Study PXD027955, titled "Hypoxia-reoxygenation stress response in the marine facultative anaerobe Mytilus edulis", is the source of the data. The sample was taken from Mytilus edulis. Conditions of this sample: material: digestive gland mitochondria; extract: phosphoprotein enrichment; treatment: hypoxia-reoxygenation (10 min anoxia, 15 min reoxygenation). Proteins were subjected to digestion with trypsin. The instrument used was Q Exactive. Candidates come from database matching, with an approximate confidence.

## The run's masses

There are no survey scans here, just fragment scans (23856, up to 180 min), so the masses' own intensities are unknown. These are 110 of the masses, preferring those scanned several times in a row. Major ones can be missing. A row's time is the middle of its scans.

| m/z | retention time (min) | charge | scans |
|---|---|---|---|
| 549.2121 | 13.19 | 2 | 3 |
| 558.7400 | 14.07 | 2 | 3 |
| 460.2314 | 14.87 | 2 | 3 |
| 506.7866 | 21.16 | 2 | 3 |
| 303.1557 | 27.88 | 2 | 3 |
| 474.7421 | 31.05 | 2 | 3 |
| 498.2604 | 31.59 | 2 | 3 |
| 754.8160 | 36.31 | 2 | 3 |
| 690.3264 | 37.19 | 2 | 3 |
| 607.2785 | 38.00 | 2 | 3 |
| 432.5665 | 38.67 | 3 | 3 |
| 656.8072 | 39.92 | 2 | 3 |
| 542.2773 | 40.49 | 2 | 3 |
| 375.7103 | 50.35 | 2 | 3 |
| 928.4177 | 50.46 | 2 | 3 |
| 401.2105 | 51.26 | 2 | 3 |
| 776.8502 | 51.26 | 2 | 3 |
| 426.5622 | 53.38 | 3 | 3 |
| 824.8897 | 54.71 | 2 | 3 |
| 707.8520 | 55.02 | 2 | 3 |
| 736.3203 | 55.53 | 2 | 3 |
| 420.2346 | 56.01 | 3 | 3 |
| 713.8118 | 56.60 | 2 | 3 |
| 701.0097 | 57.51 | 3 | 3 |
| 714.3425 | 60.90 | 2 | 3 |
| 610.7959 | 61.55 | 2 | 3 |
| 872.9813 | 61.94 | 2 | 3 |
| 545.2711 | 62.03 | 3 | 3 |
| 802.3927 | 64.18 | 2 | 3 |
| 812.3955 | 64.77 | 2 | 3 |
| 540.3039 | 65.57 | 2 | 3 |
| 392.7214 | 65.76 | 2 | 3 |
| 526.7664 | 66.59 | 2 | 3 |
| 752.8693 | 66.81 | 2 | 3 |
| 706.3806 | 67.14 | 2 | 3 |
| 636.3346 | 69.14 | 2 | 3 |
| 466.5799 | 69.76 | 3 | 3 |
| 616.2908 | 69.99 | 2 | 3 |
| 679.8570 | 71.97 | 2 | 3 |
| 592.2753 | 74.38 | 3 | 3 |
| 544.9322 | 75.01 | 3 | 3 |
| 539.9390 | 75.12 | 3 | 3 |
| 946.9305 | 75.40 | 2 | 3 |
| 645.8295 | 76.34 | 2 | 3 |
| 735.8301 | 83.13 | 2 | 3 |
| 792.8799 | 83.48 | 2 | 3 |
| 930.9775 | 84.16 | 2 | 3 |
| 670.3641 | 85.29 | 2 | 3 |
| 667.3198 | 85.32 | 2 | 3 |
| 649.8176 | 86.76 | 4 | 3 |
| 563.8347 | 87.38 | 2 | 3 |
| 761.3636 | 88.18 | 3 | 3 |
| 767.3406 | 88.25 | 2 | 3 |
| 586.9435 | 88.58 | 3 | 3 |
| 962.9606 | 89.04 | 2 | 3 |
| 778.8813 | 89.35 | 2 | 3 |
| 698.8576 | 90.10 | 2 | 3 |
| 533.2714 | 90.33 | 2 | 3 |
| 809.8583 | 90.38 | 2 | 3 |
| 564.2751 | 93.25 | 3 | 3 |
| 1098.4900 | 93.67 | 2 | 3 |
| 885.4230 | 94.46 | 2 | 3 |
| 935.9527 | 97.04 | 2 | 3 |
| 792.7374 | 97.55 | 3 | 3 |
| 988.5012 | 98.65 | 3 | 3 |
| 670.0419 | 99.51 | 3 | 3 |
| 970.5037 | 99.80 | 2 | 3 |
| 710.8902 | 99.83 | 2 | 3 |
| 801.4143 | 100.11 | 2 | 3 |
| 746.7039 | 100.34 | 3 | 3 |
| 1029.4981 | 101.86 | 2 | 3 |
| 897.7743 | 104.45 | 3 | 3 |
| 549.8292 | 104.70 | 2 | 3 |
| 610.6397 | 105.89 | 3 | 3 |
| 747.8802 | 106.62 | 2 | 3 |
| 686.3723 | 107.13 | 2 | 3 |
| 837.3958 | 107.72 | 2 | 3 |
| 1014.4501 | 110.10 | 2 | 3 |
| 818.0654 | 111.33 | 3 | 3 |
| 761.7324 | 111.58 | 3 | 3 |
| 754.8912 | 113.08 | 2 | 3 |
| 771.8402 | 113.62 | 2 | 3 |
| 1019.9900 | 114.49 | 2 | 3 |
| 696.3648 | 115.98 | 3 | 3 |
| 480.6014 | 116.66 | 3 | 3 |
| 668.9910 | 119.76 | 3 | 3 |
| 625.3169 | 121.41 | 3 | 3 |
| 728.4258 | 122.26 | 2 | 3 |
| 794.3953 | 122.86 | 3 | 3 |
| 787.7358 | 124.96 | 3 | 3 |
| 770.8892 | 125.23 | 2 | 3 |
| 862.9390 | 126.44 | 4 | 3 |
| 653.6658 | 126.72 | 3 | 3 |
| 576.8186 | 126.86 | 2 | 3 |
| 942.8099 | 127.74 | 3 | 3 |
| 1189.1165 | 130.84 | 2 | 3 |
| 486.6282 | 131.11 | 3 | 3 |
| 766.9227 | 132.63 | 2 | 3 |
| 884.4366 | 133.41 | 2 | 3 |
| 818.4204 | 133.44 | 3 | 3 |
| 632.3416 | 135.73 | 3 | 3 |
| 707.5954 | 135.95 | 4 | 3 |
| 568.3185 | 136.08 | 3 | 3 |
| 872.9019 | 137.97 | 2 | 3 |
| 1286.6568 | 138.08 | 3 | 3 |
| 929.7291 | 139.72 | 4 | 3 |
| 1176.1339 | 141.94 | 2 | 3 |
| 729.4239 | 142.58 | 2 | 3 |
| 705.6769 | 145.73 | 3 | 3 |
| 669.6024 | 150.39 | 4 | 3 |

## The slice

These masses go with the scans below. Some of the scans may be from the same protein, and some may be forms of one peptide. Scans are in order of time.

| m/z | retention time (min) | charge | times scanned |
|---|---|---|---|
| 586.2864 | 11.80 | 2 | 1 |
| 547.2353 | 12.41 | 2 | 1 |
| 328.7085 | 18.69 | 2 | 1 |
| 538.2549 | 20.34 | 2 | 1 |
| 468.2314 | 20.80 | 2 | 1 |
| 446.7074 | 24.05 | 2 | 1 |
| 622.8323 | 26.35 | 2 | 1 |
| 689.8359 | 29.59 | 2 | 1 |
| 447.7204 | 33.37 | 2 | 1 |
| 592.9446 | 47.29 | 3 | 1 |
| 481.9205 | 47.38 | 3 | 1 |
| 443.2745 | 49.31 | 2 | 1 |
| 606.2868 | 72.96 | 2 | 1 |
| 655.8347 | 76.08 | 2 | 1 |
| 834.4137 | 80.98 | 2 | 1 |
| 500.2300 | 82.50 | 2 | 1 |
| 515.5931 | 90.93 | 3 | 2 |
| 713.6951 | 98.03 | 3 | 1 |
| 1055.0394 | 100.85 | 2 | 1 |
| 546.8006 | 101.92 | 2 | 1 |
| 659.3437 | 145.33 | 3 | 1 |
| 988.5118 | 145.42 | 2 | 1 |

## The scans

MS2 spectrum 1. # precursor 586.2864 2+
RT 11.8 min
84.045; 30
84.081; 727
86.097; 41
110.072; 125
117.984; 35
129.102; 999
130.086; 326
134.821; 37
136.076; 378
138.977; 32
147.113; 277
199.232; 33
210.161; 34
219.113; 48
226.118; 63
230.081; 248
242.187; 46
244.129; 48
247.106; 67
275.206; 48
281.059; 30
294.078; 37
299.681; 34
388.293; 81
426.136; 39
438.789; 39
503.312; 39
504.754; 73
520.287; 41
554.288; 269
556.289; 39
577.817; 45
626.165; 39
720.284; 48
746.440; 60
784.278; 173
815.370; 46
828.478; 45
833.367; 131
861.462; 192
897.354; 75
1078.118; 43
First choice: YM(ox)DKDDLKK (99%)
Annotated peaks: {"Imm-K-NH3": 84.081, "Imm-L/I": 86.097, "y1-H2O": 129.102, "y1-NH3": 130.086, "Imm-Y": 136.076, "y1": 147.113, "b2-CH4SO": 247.106, "y2": 275.206, "y3": 388.293, "b3": 426.136, "y4": 503.312, "y8²⁺": 504.754, "p-CH4SO²⁺": 554.288, "b6-CH4SO": 720.284, "y6": 746.440, "b6": 784.278, "b7-CH4SO": 833.367, "y7": 861.462, "b7": 897.354}

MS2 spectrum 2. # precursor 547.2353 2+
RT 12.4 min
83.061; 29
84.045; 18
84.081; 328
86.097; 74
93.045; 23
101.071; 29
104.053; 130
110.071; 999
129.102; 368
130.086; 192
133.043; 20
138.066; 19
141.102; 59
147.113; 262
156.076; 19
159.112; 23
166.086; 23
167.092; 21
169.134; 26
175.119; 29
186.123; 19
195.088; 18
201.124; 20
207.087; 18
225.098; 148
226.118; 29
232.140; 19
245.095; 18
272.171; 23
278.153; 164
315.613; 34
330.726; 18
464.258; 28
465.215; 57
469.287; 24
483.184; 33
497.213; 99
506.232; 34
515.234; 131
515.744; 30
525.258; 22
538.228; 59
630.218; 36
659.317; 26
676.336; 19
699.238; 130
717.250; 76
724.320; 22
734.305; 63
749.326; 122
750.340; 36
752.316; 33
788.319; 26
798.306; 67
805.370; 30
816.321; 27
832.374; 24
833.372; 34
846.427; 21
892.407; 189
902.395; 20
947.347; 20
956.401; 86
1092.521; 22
First choice: HSEEM(ox)SVMK (99%)
Annotated peaks: {"Imm-E-H2O": 84.045, "Imm-K-NH3": 84.081, "Imm-M": 104.053, "Imm-H": 110.071, "y1-H2O": 129.102, "y1-NH3": 130.086, "y1": 147.113, "b2-H2O": 207.087, "b2": 225.098, "y2": 278.153, "b5²⁺": 315.613, "y4": 464.258, "b4": 483.184, "p-CH4SO²⁺": 515.234, "p-H2O²⁺": 538.228, "b5": 630.218, "y6-CH4SO": 676.336, "b6-H2O": 699.238, "b6": 717.250, "b7-CH4SO": 752.316, "a7": 788.319, "b7-H2O": 798.306, "y7-CH4SO": 805.370, "b7": 816.321, "y8-CH4SO": 892.407, "y8": 956.401}

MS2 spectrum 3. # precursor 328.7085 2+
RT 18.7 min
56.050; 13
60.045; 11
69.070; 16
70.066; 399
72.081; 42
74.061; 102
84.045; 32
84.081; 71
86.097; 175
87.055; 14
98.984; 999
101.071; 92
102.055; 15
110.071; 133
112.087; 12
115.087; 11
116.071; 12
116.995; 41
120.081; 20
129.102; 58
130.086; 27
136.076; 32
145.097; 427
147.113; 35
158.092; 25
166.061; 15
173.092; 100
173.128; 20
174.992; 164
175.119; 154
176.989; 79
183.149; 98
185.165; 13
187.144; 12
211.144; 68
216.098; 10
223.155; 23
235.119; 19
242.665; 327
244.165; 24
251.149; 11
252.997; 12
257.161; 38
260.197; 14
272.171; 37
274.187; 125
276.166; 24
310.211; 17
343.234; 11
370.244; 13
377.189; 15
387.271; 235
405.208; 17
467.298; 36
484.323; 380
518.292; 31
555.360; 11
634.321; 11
First choice: unidentified

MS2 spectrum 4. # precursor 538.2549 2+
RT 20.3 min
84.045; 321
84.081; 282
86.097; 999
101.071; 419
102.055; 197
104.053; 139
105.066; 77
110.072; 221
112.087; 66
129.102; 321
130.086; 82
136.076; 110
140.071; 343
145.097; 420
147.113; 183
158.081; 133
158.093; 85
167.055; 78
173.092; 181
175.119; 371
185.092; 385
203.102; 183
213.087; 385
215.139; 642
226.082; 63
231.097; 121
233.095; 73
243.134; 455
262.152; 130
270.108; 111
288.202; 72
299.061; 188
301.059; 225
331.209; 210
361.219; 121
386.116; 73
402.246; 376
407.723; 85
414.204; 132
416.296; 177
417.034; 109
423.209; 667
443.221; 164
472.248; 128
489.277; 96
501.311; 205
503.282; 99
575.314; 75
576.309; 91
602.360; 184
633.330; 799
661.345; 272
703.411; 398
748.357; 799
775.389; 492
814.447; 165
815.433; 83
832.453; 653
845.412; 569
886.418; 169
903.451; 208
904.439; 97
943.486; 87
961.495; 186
First choice: ETPDGSQVSR (99%)
Annotated peaks: {"Imm-E-H2O": 84.045, "Imm-Q": 101.071, "a1": 102.055, "Imm-R-NH3": 112.087, "y1-NH3": 158.093, "y1": 175.119, "a2": 203.102, "b2-H2O": 213.087, "b2": 231.097, "y2": 262.152, "internal PDG": 270.108, "y3": 361.219, "y8-H2O²⁺": 414.204, "y8²⁺": 423.209, "y4-NH3": 472.248, "y4": 489.277, "y5": 576.309, "y6": 633.330, "y7": 748.357, "y8": 845.412}
Likely interfering peptide: TAQNC(cam)VAGVR/2 at m/z 538.27, with b2 173.092, y3 331.209, y4 402.246, y5 501.311, y6 661.345, y7 775.389, y8 903.451

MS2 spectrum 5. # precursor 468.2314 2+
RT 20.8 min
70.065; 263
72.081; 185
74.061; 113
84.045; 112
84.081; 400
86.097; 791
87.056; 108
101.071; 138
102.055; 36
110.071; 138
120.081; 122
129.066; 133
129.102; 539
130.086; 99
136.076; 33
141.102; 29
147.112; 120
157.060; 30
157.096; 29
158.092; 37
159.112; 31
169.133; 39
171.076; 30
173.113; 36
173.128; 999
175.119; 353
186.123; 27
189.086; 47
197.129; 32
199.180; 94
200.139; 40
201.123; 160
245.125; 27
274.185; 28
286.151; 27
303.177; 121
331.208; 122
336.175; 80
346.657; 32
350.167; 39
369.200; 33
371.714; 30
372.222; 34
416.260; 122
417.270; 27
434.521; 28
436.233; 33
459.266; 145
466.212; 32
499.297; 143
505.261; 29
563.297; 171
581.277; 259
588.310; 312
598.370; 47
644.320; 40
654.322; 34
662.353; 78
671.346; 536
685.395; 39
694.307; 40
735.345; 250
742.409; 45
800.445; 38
First choice: SLM(ox)EQGVR (90%)
Annotated peaks: {"Imm-V": 72.081, "Imm-E-H2O": 84.045, "Imm-L/I": 86.097, "Imm-Q": 101.071, "Imm-E": 102.055, "internal GV-CO": 129.102, "internal GV": 157.096, "y1-NH3": 158.092, "a2": 173.128, "y1": 175.119, "b2": 201.123, "y2": 274.185, "y3": 331.208, "p-CH4SO²⁺": 436.233, "y4": 459.266, "y5": 588.310, "y6-CH4SO": 671.346, "y6": 735.345}

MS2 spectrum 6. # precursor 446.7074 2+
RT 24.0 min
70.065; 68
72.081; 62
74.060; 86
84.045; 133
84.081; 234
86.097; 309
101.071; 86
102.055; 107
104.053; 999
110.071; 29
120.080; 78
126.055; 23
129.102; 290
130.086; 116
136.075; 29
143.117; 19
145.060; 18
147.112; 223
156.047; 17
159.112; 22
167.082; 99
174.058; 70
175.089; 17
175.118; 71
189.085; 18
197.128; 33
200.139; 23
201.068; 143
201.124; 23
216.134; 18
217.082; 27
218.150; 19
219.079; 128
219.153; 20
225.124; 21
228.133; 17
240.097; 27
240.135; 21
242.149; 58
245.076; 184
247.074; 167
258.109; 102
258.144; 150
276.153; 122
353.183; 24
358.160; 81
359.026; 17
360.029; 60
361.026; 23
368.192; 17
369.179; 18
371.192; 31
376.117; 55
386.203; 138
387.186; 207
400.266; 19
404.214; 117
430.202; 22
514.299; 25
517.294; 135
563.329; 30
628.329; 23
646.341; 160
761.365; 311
First choice: MDEIQEK (99%)
Annotated peaks: {"Imm-E-H2O": 84.045, "Imm-K-NH3": 84.081, "Imm-L/I": 86.097, "Imm-Q": 101.071, "Imm-E": 102.055, "Imm-M": 104.053, "y1-H2O": 129.102, "y1-NH3": 130.086, "y1": 147.112, "internal DE-CO": 217.082, "a2": 219.079, "internal QE-H2O": 240.097, "internal IQ": 242.149, "internal DE": 245.076, "b2": 247.074, "internal QE": 258.109, "y2-H2O": 258.144, "y2": 276.153, "internal EIQ-H2O": 353.183, "internal DEI": 358.160, "internal EIQ": 371.192, "b3": 376.117, "y3-H2O": 386.203, "y3-NH3": 387.186, "y3": 404.214, "y4": 517.294, "y5-H2O": 628.329, "y5": 646.341, "y6": 761.365}

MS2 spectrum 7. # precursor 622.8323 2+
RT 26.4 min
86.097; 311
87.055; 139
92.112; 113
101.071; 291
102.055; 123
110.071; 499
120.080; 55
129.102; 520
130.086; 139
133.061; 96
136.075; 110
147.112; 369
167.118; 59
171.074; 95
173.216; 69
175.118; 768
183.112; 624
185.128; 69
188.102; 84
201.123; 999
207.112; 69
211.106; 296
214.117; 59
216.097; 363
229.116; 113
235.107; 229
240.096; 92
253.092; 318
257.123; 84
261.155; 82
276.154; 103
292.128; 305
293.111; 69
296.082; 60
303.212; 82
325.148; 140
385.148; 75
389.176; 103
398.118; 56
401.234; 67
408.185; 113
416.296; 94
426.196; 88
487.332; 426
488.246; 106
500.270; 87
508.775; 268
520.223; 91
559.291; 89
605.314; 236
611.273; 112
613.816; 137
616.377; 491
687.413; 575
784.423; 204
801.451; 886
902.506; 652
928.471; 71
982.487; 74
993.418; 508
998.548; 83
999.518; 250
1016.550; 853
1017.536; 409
First choice: EVNTNAEALKR (99%)
Annotated peaks: {"Imm-L/I": 86.097, "Imm-N": 87.055, "a1": 102.055, "y1": 175.118, "internal AL": 185.128, "internal NT-CO": 188.102, "a2": 201.123, "b2-H2O": 211.106, "internal VN": 214.117, "internal NT": 216.097, "b2": 229.116, "y2": 303.212, "b3-H2O": 325.148, "y7²⁺": 401.234, "y3": 416.296, "b4-H2O": 426.196, "y4": 487.332, "y9-NH3²⁺": 500.270, "y9²⁺": 508.775, "b6-H2O": 611.273, "p-H2O²⁺": 613.816, "y5": 616.377, "y6": 687.413, "y7-NH3": 784.423, "y7": 801.451, "y8": 902.506, "y9-H2O": 998.548, "y9-NH3": 999.518, "y9": 1016.550}

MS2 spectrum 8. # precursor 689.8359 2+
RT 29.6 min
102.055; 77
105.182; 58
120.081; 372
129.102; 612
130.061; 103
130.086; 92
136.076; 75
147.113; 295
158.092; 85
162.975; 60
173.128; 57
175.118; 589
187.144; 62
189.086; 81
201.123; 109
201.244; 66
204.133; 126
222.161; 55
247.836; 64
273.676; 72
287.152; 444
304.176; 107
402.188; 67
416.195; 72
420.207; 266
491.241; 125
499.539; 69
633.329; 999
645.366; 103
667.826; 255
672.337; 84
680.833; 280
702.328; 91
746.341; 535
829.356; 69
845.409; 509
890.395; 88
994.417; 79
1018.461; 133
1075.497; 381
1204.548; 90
Against scan 4, the neutral mass is about 303.16 Da heavier. Recurring here: that scan's y1, y6 and y8.
First choice: FRETPDGSQVSR (99%)
Annotated peaks: {"Imm-E": 102.055, "Imm-F": 120.081, "y1-NH3": 158.092, "y1": 175.118, "b2-NH3": 287.152, "b2": 304.176, "b7²⁺": 402.188, "b3-NH3": 416.195, "y6": 633.329, "p-H2O²⁺": 680.833, "b6": 746.341, "y8": 845.409, "b8": 890.395, "b9": 1018.461, "y10": 1075.497, "b11": 1204.548}

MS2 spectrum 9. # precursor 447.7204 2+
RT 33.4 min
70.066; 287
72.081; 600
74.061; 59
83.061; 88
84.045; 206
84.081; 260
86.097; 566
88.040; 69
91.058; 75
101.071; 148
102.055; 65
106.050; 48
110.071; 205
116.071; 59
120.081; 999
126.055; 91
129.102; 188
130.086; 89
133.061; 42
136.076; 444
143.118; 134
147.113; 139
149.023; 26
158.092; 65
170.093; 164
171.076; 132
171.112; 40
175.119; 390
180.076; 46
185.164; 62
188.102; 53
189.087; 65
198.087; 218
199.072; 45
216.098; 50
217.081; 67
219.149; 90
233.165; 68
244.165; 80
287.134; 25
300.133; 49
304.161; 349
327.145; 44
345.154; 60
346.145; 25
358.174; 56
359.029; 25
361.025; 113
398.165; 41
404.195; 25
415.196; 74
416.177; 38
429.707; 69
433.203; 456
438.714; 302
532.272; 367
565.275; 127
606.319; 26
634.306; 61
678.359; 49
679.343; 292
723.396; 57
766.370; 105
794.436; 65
First choice: QSFVEER (99%)
Annotated peaks: {"Imm-V": 72.081, "Imm-E-H2O": 84.045, "a1": 101.071, "Imm-E": 102.055, "Imm-F": 120.081, "y1-NH3": 158.092, "y1": 175.119, "a2": 188.102, "b2-H2O": 198.087, "b2-NH3": 199.072, "b2": 216.098, "y2-NH3": 287.134, "y2": 304.161, "b3-H2O": 345.154, "y3-H2O": 415.196, "y3-NH3": 416.177, "y3": 433.203, "p-H2O²⁺": 438.714, "y4": 532.272, "y5": 679.343, "y6": 766.370}

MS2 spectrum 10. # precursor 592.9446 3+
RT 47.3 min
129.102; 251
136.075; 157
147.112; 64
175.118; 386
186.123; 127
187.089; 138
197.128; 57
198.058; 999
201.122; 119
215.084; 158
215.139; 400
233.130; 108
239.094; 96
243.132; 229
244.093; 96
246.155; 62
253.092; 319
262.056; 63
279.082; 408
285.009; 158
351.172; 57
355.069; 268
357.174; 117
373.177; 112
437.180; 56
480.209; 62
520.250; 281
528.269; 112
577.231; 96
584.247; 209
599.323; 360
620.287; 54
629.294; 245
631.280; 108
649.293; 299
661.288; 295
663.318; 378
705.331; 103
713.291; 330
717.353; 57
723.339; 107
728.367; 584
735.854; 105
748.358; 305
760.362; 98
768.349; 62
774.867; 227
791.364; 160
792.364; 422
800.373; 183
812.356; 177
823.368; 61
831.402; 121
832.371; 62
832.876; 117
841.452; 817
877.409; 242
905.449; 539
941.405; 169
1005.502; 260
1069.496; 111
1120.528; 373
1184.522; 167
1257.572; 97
First choice: IENVHDKEVEFM(ox)DR (99%)
Annotated peaks: {"y1": 175.118, "a2": 215.139, "b2": 243.132, "b3": 357.174, "y3": 437.180, "y4-CH4SO": 520.250, "y4": 584.247, "y10-CH4SO²⁺": 629.294, "y5-CH4SO": 649.293, "y10²⁺": 661.288, "y5": 713.291, "y6-CH4SO": 748.358, "y13-CH4SO²⁺": 800.373, "y6": 812.356, "y13-H2O²⁺": 823.368, "y13²⁺": 832.371, "y13²⁺ M+1": 832.876, "y7": 941.405, "y8-CH4SO": 1005.502, "y8": 1069.496, "y9-CH4SO": 1120.528, "y9": 1184.522}

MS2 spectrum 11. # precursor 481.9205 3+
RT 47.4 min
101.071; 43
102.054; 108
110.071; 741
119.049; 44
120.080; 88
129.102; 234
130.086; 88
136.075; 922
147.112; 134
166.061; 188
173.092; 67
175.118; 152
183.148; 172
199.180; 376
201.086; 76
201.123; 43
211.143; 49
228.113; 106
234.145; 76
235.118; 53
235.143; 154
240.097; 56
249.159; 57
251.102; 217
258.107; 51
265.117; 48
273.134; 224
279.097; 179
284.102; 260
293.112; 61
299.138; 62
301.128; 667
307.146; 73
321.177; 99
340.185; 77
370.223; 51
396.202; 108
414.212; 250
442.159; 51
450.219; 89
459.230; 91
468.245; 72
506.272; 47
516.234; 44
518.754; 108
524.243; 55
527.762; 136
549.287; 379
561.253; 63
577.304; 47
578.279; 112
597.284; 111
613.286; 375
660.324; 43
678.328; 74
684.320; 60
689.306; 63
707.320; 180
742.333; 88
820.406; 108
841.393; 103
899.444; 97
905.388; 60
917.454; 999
First choice: LLYHPIEQESSK (99%)
Annotated peaks: {"Imm-Q": 101.071, "Imm-E": 102.054, "Imm-H": 110.071, "y1-H2O": 129.102, "y1-NH3": 130.086, "Imm-Y": 136.075, "y1": 147.112, "internal PI-CO": 183.148, "a2": 199.180, "internal PI": 211.143, "y2": 234.145, "internal HP": 235.118, "internal EQ-H2O": 240.097, "internal EQ": 258.107, "internal YH-CO": 273.134, "internal YH": 301.128, "y3": 321.177, "internal PIE": 340.185, "internal LYH": 414.212, "y4": 450.219, "y8²⁺": 459.230, "internal PIEQ": 468.245, "y9-H2O²⁺": 518.754, "y9²⁺": 527.762, "y5-NH3": 561.253, "y5": 578.279, "internal PIEQE": 597.284, "internal PIEQES": 684.320, "y6-H2O": 689.306, "y6": 707.320, "y7": 820.406, "y8-H2O": 899.444, "y8": 917.454}

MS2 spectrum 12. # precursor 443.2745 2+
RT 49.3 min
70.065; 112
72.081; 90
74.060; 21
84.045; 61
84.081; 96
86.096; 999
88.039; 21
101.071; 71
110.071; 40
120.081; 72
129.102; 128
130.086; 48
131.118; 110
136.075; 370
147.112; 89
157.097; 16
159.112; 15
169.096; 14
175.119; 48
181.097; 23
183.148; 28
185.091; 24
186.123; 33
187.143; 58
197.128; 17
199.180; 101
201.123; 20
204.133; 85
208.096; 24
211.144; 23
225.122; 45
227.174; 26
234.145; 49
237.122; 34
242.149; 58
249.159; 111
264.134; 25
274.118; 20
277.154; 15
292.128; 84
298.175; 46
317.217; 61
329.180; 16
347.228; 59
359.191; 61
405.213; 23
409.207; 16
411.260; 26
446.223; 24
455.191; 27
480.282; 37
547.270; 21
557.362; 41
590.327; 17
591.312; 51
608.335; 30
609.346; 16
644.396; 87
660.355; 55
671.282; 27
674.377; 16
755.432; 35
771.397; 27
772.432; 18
First choice: LQSPILSK (98%)
Annotated peaks: {"Imm-P": 70.065, "Imm-Q-NH3": 84.045, "Imm-K-NH3": 84.081, "Imm-L/I": 86.096, "Imm-Q": 101.071, "y1-H2O": 129.102, "y1-NH3": 130.086, "y1": 147.112, "b2-NH3": 225.122, "y2": 234.145, "b2": 242.149, "internal SPI": 298.175, "b3": 329.180, "y3": 347.228, "b4-NH3": 409.207, "internal SPIL": 411.260, "y5": 557.362, "y6": 644.396, "y7-NH3": 755.432}
Likely interfering peptide: LIITSPDK/2 at m/z 443.76, with b2 227.174, y3 359.191, y4 446.223, y5 547.270, y6 660.355

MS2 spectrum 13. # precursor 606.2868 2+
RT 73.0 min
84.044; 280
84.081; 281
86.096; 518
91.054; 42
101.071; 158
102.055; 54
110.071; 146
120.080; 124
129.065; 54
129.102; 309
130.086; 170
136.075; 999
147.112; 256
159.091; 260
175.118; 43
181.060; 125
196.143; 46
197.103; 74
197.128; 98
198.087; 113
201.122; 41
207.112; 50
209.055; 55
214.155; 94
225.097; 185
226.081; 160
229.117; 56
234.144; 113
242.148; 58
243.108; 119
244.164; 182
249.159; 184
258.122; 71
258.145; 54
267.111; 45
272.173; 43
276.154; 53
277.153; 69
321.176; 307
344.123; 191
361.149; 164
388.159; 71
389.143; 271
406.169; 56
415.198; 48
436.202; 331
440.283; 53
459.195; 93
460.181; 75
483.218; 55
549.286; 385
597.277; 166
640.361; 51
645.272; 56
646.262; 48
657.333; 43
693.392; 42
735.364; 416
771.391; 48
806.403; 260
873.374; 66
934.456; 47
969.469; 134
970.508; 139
First choice: QNYAWLDSSK (99%)
Annotated peaks: {"Imm-Q-NH3": 84.044, "Imm-K-NH3": 84.081, "Imm-L/I": 86.096, "a1": 101.071, "y1-H2O": 129.102, "y1-NH3": 130.086, "Imm-Y": 136.075, "y1": 147.112, "Imm-W": 159.091, "internal LD-CO": 201.122, "b2-H2O": 225.097, "b2-NH3": 226.081, "internal LD": 229.117, "y2": 234.144, "b2": 243.108, "internal AW": 258.122, "y3": 321.176, "b3-H2O": 388.159, "b3-NH3": 389.143, "b3": 406.169, "internal WLD": 415.198, "y4": 436.202, "b4-H2O": 459.195, "b4-NH3": 460.181, "y5": 549.286, "p-H2O²⁺": 597.277, "b5-H2O": 645.272, "b5-NH3": 646.262, "y6": 735.364, "y7": 806.403, "y8": 969.469}

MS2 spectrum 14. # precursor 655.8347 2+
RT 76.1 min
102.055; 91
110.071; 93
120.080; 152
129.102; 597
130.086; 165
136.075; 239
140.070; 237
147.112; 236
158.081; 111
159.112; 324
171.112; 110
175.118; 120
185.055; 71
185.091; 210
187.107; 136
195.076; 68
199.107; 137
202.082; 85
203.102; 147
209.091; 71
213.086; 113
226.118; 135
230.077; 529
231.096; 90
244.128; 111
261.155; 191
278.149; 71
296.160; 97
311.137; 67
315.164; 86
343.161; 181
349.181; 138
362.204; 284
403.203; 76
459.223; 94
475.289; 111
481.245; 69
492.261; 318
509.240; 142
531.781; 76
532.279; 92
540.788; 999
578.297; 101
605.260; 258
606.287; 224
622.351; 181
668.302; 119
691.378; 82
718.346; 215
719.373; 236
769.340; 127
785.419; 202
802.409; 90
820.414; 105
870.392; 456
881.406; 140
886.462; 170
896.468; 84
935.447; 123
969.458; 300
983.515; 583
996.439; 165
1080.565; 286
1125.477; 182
First choice: ETPPTYFITNK (99%)
Annotated peaks: {"a1": 102.055, "Imm-F": 120.080, "y1-H2O": 129.102, "y1-NH3": 130.086, "Imm-Y": 136.075, "y1": 147.112, "internal TP-CO": 171.112, "internal TP": 199.107, "a2": 203.102, "b2-H2O": 213.086, "b2": 231.096, "y2-NH3": 244.128, "y2": 261.155, "internal TPP-H2O": 278.149, "internal TPP": 296.160, "internal YF": 311.137, "y3": 362.204, "internal PPTY": 459.223, "y4": 475.289, "y8²⁺": 492.261, "internal PTYF": 509.240, "y9-H2O²⁺": 531.781, "y9-NH3²⁺": 532.279, "y9²⁺": 540.788, "internal PPTYF": 606.287, "y5": 622.351, "internal PPTYFI": 719.373, "y6": 785.419, "y7": 886.462, "y8": 983.515, "y9": 1080.565}

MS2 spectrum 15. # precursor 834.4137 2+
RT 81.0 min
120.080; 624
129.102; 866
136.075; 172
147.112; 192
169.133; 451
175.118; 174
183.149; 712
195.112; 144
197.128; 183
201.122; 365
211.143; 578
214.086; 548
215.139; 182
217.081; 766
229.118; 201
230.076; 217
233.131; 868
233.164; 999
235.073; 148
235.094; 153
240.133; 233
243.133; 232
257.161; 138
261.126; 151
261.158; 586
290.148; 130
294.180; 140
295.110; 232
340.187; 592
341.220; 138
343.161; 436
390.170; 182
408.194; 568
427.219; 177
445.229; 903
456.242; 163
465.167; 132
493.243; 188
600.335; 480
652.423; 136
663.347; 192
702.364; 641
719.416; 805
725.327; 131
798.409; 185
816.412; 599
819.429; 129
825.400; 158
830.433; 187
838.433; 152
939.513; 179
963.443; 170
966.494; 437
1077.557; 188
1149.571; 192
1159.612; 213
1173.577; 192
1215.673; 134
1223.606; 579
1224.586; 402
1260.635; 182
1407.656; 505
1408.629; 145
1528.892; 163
First choice: LFM(ox)SETLQKEPLES (99%)
Annotated peaks: {"Imm-F": 120.080, "y2-H2O": 217.081, "a2": 233.164, "y2": 235.094, "b2": 261.158, "internal EPL": 340.187, "b3": 408.194, "y4-H2O": 427.219, "y4": 445.229, "internal M(ox)SET": 465.167, "y6": 702.364, "b6": 725.327, "p-H2O²⁺": 825.400, "y7": 830.433, "y10": 1173.577, "b10": 1223.606, "y11": 1260.635, "y12": 1407.656}

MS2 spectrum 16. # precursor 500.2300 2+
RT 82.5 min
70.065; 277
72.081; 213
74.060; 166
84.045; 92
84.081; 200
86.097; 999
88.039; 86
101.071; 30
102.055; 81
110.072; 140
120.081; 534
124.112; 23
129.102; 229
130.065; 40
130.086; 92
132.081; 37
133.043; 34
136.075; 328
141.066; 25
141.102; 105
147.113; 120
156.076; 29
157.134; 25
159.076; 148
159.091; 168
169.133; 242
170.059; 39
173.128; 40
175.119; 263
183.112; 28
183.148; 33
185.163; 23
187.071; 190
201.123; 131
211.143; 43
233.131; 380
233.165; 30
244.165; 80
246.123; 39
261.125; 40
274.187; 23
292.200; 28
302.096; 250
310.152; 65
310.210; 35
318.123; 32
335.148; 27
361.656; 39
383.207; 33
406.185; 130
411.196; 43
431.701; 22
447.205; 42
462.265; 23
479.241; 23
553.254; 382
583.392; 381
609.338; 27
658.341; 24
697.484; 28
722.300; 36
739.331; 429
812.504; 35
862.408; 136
First choice: M(ox)LWFAC(cam)R (99%)
Annotated peaks: {"Imm-L/I": 86.097, "Imm-F": 120.081, "Imm-C(cam)": 133.043, "Imm-W": 159.091, "y1": 175.119, "a2": 233.131, "b2": 261.125, "y2-NH3": 318.123, "y2": 335.148, "y5-NH3²⁺": 361.656, "b3-CH4SO": 383.207, "y3": 406.185, "b3": 447.205, "y4": 553.254, "y5-NH3": 722.300, "y5": 739.331}

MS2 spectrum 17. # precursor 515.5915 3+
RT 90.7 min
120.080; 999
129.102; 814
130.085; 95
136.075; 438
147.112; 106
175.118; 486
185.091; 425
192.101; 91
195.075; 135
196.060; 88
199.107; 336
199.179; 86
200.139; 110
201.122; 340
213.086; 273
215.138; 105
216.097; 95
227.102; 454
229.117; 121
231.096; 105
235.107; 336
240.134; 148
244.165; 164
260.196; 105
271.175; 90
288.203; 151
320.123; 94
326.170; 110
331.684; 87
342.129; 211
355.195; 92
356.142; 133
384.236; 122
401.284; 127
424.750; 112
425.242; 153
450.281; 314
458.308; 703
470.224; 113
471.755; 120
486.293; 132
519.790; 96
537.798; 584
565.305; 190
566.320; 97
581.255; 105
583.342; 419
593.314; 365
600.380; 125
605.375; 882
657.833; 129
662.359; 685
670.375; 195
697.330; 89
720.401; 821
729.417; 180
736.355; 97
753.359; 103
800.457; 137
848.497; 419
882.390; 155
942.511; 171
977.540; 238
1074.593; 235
First choice: DPEEPEKDFGLLR (99%)
Annotated peaks: {"Imm-F": 120.080, "y1": 175.118, "a2": 185.091, "b2-H2O": 195.075, "internal PE-CO": 199.107, "b2": 213.086, "internal PE": 227.102, "y2-NH3": 271.175, "y2": 288.203, "internal DFG": 320.123, "b3": 342.129, "internal PEK": 355.195, "internal PEE": 356.142, "y3": 401.284, "y7²⁺": 424.750, "y4": 458.308, "internal PEKD": 470.224, "y9²⁺": 537.798, "y10-H2O²⁺": 593.314, "y5": 605.375, "y11-H2O²⁺": 657.833, "y6": 720.401, "y7": 848.497, "y8": 977.540, "y9": 1074.593}

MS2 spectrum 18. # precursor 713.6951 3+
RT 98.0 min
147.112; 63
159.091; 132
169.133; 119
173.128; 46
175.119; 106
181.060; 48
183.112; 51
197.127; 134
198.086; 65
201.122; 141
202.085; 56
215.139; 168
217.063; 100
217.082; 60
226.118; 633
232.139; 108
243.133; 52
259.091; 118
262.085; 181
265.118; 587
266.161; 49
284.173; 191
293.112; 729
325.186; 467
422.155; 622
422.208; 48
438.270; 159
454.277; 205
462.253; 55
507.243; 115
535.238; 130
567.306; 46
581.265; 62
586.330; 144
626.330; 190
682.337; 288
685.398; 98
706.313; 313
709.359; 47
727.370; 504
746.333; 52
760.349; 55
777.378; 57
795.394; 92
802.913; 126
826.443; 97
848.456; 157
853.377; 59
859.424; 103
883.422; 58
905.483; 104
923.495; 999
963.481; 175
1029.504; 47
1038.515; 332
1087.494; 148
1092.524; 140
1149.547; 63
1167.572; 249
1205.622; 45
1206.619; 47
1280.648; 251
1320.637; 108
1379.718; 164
First choice: YEEIPQVLEDPVTGDGIHK (99%)
Annotated peaks: {"y1": 147.112, "internal PV-CO": 169.133, "internal VT-CO": 173.128, "internal VT-H2O": 183.112, "internal PV": 197.127, "internal VT": 201.122, "internal EI-CO": 215.139, "internal PQ": 226.118, "internal EI": 243.133, "internal EE": 259.091, "a2": 265.118, "y2-H2O": 266.161, "y2": 284.173, "b2": 293.112, "internal PQV": 325.186, "b3": 422.155, "internal IPQV": 438.270, "y4": 454.277, "y9²⁺": 462.253, "a4": 507.243, "b4": 535.238, "y6": 626.330, "internal PQVLED": 682.337, "y7-H2O": 709.359, "y7": 727.370, "b6": 760.349, "y15²⁺": 802.913, "y8": 826.443, "b7": 859.424, "y9-H2O": 905.483, "y9": 923.495, "y10": 1038.515, "y11-H2O": 1149.547, "y11": 1167.572, "y12": 1280.648, "y13": 1379.718}
Likely interfering peptide: M(ox)NLSEEVDLEDYVARPDK/3 at m/z 713.67, with b2 262.085, y5 586.330, y6 685.398, y7 848.456, y10 1205.622, y11 1320.637

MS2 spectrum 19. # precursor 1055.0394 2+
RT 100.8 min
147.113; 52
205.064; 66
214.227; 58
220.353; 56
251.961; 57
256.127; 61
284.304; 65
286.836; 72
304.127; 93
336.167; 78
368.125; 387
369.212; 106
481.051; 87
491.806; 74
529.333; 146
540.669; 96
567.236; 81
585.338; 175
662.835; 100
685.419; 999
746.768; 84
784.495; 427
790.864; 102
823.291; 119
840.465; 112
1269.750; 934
First choice: M(ox)GYAGNTEPQFIVPSAIAVK (90%)
Annotated peaks: {"y1": 147.113, "b2": 205.064, "internal PSA": 256.127, "b3-CH4SO": 304.127, "b3": 368.125, "internal PSAI": 369.212, "internal PQFIV": 585.338, "y7": 685.419, "y8": 784.495, "b8-NH3": 823.291, "y12": 1269.750}

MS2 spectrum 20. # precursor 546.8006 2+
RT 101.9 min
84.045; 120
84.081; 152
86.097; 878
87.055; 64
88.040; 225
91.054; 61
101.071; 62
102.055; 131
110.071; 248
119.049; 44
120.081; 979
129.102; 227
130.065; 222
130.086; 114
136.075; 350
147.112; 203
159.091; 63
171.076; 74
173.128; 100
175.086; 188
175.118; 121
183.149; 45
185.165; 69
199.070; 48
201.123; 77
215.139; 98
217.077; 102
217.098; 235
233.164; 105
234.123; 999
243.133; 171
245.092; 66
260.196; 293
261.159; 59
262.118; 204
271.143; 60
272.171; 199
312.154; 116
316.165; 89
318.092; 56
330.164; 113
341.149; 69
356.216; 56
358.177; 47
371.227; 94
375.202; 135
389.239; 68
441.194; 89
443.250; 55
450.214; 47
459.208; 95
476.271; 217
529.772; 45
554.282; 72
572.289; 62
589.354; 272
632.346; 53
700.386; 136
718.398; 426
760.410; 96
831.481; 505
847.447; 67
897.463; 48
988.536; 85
First choice: NFLELSELK (99%)
Annotated peaks: {"Imm-E-H2O": 84.045, "Imm-K-NH3": 84.081, "Imm-L/I": 86.097, "a1": 87.055, "Imm-E": 102.055, "Imm-F": 120.081, "y1-H2O": 129.102, "y1-NH3": 130.086, "y1": 147.112, "internal LS-CO": 173.128, "internal LS": 201.123, "internal LE-CO": 215.139, "internal FL-CO": 233.164, "a2": 234.123, "internal LE": 243.133, "b2-NH3": 245.092, "y2": 260.196, "internal FL": 261.159, "b2": 262.118, "internal ELS-H2O": 312.154, "internal ELS": 330.164, "internal LEL": 356.216, "b3-NH3": 358.177, "y3-H2O": 371.227, "b3": 375.202, "y3": 389.239, "internal LELS": 443.250, "internal ELSE": 459.208, "y4": 476.271, "y5": 589.354, "y6-H2O": 700.386, "y6": 718.398, "y7": 831.481}

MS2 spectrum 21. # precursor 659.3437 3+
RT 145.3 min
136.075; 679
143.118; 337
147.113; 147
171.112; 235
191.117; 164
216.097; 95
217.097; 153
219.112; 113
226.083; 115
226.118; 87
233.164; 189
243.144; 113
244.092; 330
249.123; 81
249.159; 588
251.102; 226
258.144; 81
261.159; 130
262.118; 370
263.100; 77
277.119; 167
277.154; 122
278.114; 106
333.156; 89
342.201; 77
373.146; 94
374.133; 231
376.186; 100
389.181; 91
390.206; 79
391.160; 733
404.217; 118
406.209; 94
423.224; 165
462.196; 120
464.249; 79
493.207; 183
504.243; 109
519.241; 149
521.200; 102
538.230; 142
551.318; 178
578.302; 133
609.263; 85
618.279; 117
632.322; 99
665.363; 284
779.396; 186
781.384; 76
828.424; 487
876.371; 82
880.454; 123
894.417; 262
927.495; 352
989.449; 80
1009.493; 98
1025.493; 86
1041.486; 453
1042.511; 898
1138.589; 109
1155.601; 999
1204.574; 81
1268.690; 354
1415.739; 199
First choice: VAFNEFILDVYNKFEK (99%)
Annotated peaks: {"Imm-Y": 136.075, "a2": 143.118, "y1": 147.113, "b2": 171.112, "internal AF-CO": 191.117, "internal NE-CO": 216.097, "internal AF": 219.112, "internal NE-H2O": 226.083, "internal FI-CO": 233.164, "internal NK": 243.144, "internal NE": 244.092, "internal EF-CO": 249.123, "y2-H2O": 258.144, "internal FI": 261.159, "internal FN": 262.118, "internal EF": 277.119, "internal YN": 278.114, "internal AFN": 333.156, "internal ILD": 342.201, "internal FNE": 391.160, "internal YNK": 406.209, "y3": 423.224, "internal AFNE": 462.196, "y7²⁺": 464.249, "internal NEFI": 504.243, "internal FNEF": 538.230, "y4": 551.318, "y9²⁺": 578.302, "y5": 665.363, "y6": 828.424, "y7": 927.495, "y8-NH3": 1025.493, "y8": 1042.511, "y9-NH3": 1138.589, "y9": 1155.601, "y10": 1268.690}

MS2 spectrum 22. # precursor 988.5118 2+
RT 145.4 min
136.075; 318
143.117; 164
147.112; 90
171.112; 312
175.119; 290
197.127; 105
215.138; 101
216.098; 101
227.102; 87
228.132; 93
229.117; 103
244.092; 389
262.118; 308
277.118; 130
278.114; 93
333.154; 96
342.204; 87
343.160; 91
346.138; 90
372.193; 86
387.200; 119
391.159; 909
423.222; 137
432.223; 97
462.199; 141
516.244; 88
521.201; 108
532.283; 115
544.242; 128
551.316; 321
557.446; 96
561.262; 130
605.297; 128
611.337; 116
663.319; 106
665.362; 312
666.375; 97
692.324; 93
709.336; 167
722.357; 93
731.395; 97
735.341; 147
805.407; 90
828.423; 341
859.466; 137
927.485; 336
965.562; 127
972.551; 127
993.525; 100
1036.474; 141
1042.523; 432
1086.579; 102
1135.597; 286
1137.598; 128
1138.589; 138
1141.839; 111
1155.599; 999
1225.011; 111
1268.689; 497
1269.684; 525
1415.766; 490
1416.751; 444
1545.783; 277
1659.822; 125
Same neutral mass as scan 21, in a different charge state and at about the same time. The peaks in common include scan 21's y3, y4, y5, y6, y7, y8, y9 and y10.
First choice: VAFNEFILDVYNKFEK (99%)
Annotated peaks: {"Imm-Y": 136.075, "a2": 143.117, "y1": 147.112, "b2": 171.112, "internal NE-CO": 216.098, "internal LD": 229.117, "internal NE": 244.092, "internal FN": 262.118, "internal EF": 277.118, "internal YN": 278.114, "internal AFN": 333.154, "internal ILD": 342.204, "internal FNE": 391.159, "y3": 423.222, "b4": 432.223, "internal AFNE": 462.199, "b5-NH3": 544.242, "y4": 551.316, "b5": 561.262, "y5": 665.362, "y6": 828.423, "y7": 927.485, "y8": 1042.523, "y9-H2O": 1137.598, "y9": 1155.599, "y10": 1268.689, "y10 M+1": 1269.684, "y11": 1415.766}

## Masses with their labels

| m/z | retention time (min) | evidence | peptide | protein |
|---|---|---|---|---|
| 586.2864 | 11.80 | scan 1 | YM(ox)DKDDLKK | FERMT2 (A0A8S3PYD6) |
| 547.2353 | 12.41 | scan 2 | HSEEM(ox)SVMK | FERMT2 (A0A8S3PYD6) |
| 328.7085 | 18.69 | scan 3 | no label | - |
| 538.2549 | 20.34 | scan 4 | ETPDGSQVSR | MRPS27 (A0A8S3UC83) |
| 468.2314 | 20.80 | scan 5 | SLM(ox)EQGVR | FERMT2 (A0A8S3PYD6) |
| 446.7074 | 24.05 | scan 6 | MDEIQEK | MRPS27 (A0A8S3UC83) |
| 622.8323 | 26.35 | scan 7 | EVNTNAEALKR | V-type proton ATPase subunit a (A0A8S3TBN6) |
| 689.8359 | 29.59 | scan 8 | FRETPDGSQVSR | MRPS27 (A0A8S3UC83) |
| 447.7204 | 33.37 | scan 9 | QSFVEER | CTP synthase (A0A8S3V6Z6) |
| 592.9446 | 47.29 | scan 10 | IENVHDKEVEFM(ox)DR | MRPS27 (A0A8S3UC83) |
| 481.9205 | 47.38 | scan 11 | LLYHPIEQESSK | MRPS27 (A0A8S3UC83) |
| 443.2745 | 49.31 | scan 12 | LQSPILSK | MRPS27 (A0A8S3UC83) |
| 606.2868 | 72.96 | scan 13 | QNYAWLDSSK | FERMT2 (A0A8S3PYD6) |
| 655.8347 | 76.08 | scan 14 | ETPPTYFITNK | V-type proton ATPase subunit a (A0A8S3TBN6) |
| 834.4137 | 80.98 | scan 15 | LFM(ox)SETLQKEPLES | Eukaryotic translation initiation factor 3 subunit H (A0A8S3TZM4) |
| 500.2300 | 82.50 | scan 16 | M(ox)LWFAC(cam)R | V-type proton ATPase subunit a (A0A8S3TBN6) |
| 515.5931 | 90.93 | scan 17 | DPEEPEKDFGLLR | MRPS27 (A0A8S3UC83) |
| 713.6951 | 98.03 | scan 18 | YEEIPQVLEDPVTGDGIHK | V-type proton ATPase subunit a (A0A8S3TBN6) |
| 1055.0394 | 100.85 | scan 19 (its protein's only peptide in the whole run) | M(ox)GYAGNTEPQFIVPSAIAVK | THBS2S (A0A8S3VH63) (rests on one peptide) |
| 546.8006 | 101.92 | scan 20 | NFLELSELK | V-type proton ATPase subunit a (A0A8S3TBN6) |
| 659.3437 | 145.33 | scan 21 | VAFNEFILDVYNKFEK | MRPS27 (A0A8S3UC83) |
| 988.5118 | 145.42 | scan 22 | VAFNEFILDVYNKFEK | MRPS27 (A0A8S3UC83) |

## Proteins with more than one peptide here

- Scans 1, 2, 5 and 13: 4 peptides of FERMT2 (MEDL_4522, A0A8S3PYD6). These scans cover residues 123-140 and 263-280 of its 672 residues.
- Scans 4, 6, 8, 10, 11, 12, 17, 21 and 22: 8 peptides of MRPS27 (MEDL_52576, A0A8S3UC83). These scans cover residues 43-66, 81-94, 99-110, 193-204, 309-321 and 412-418 of its 479 residues.
- Scans 7, 14, 16, 18 and 20: 5 peptides of V-type proton ATPase subunit a (MEDL_43983, A0A8S3TBN6). These scans cover residues 111-130, 187-193, 200-218 and 351-361 of its 715 residues.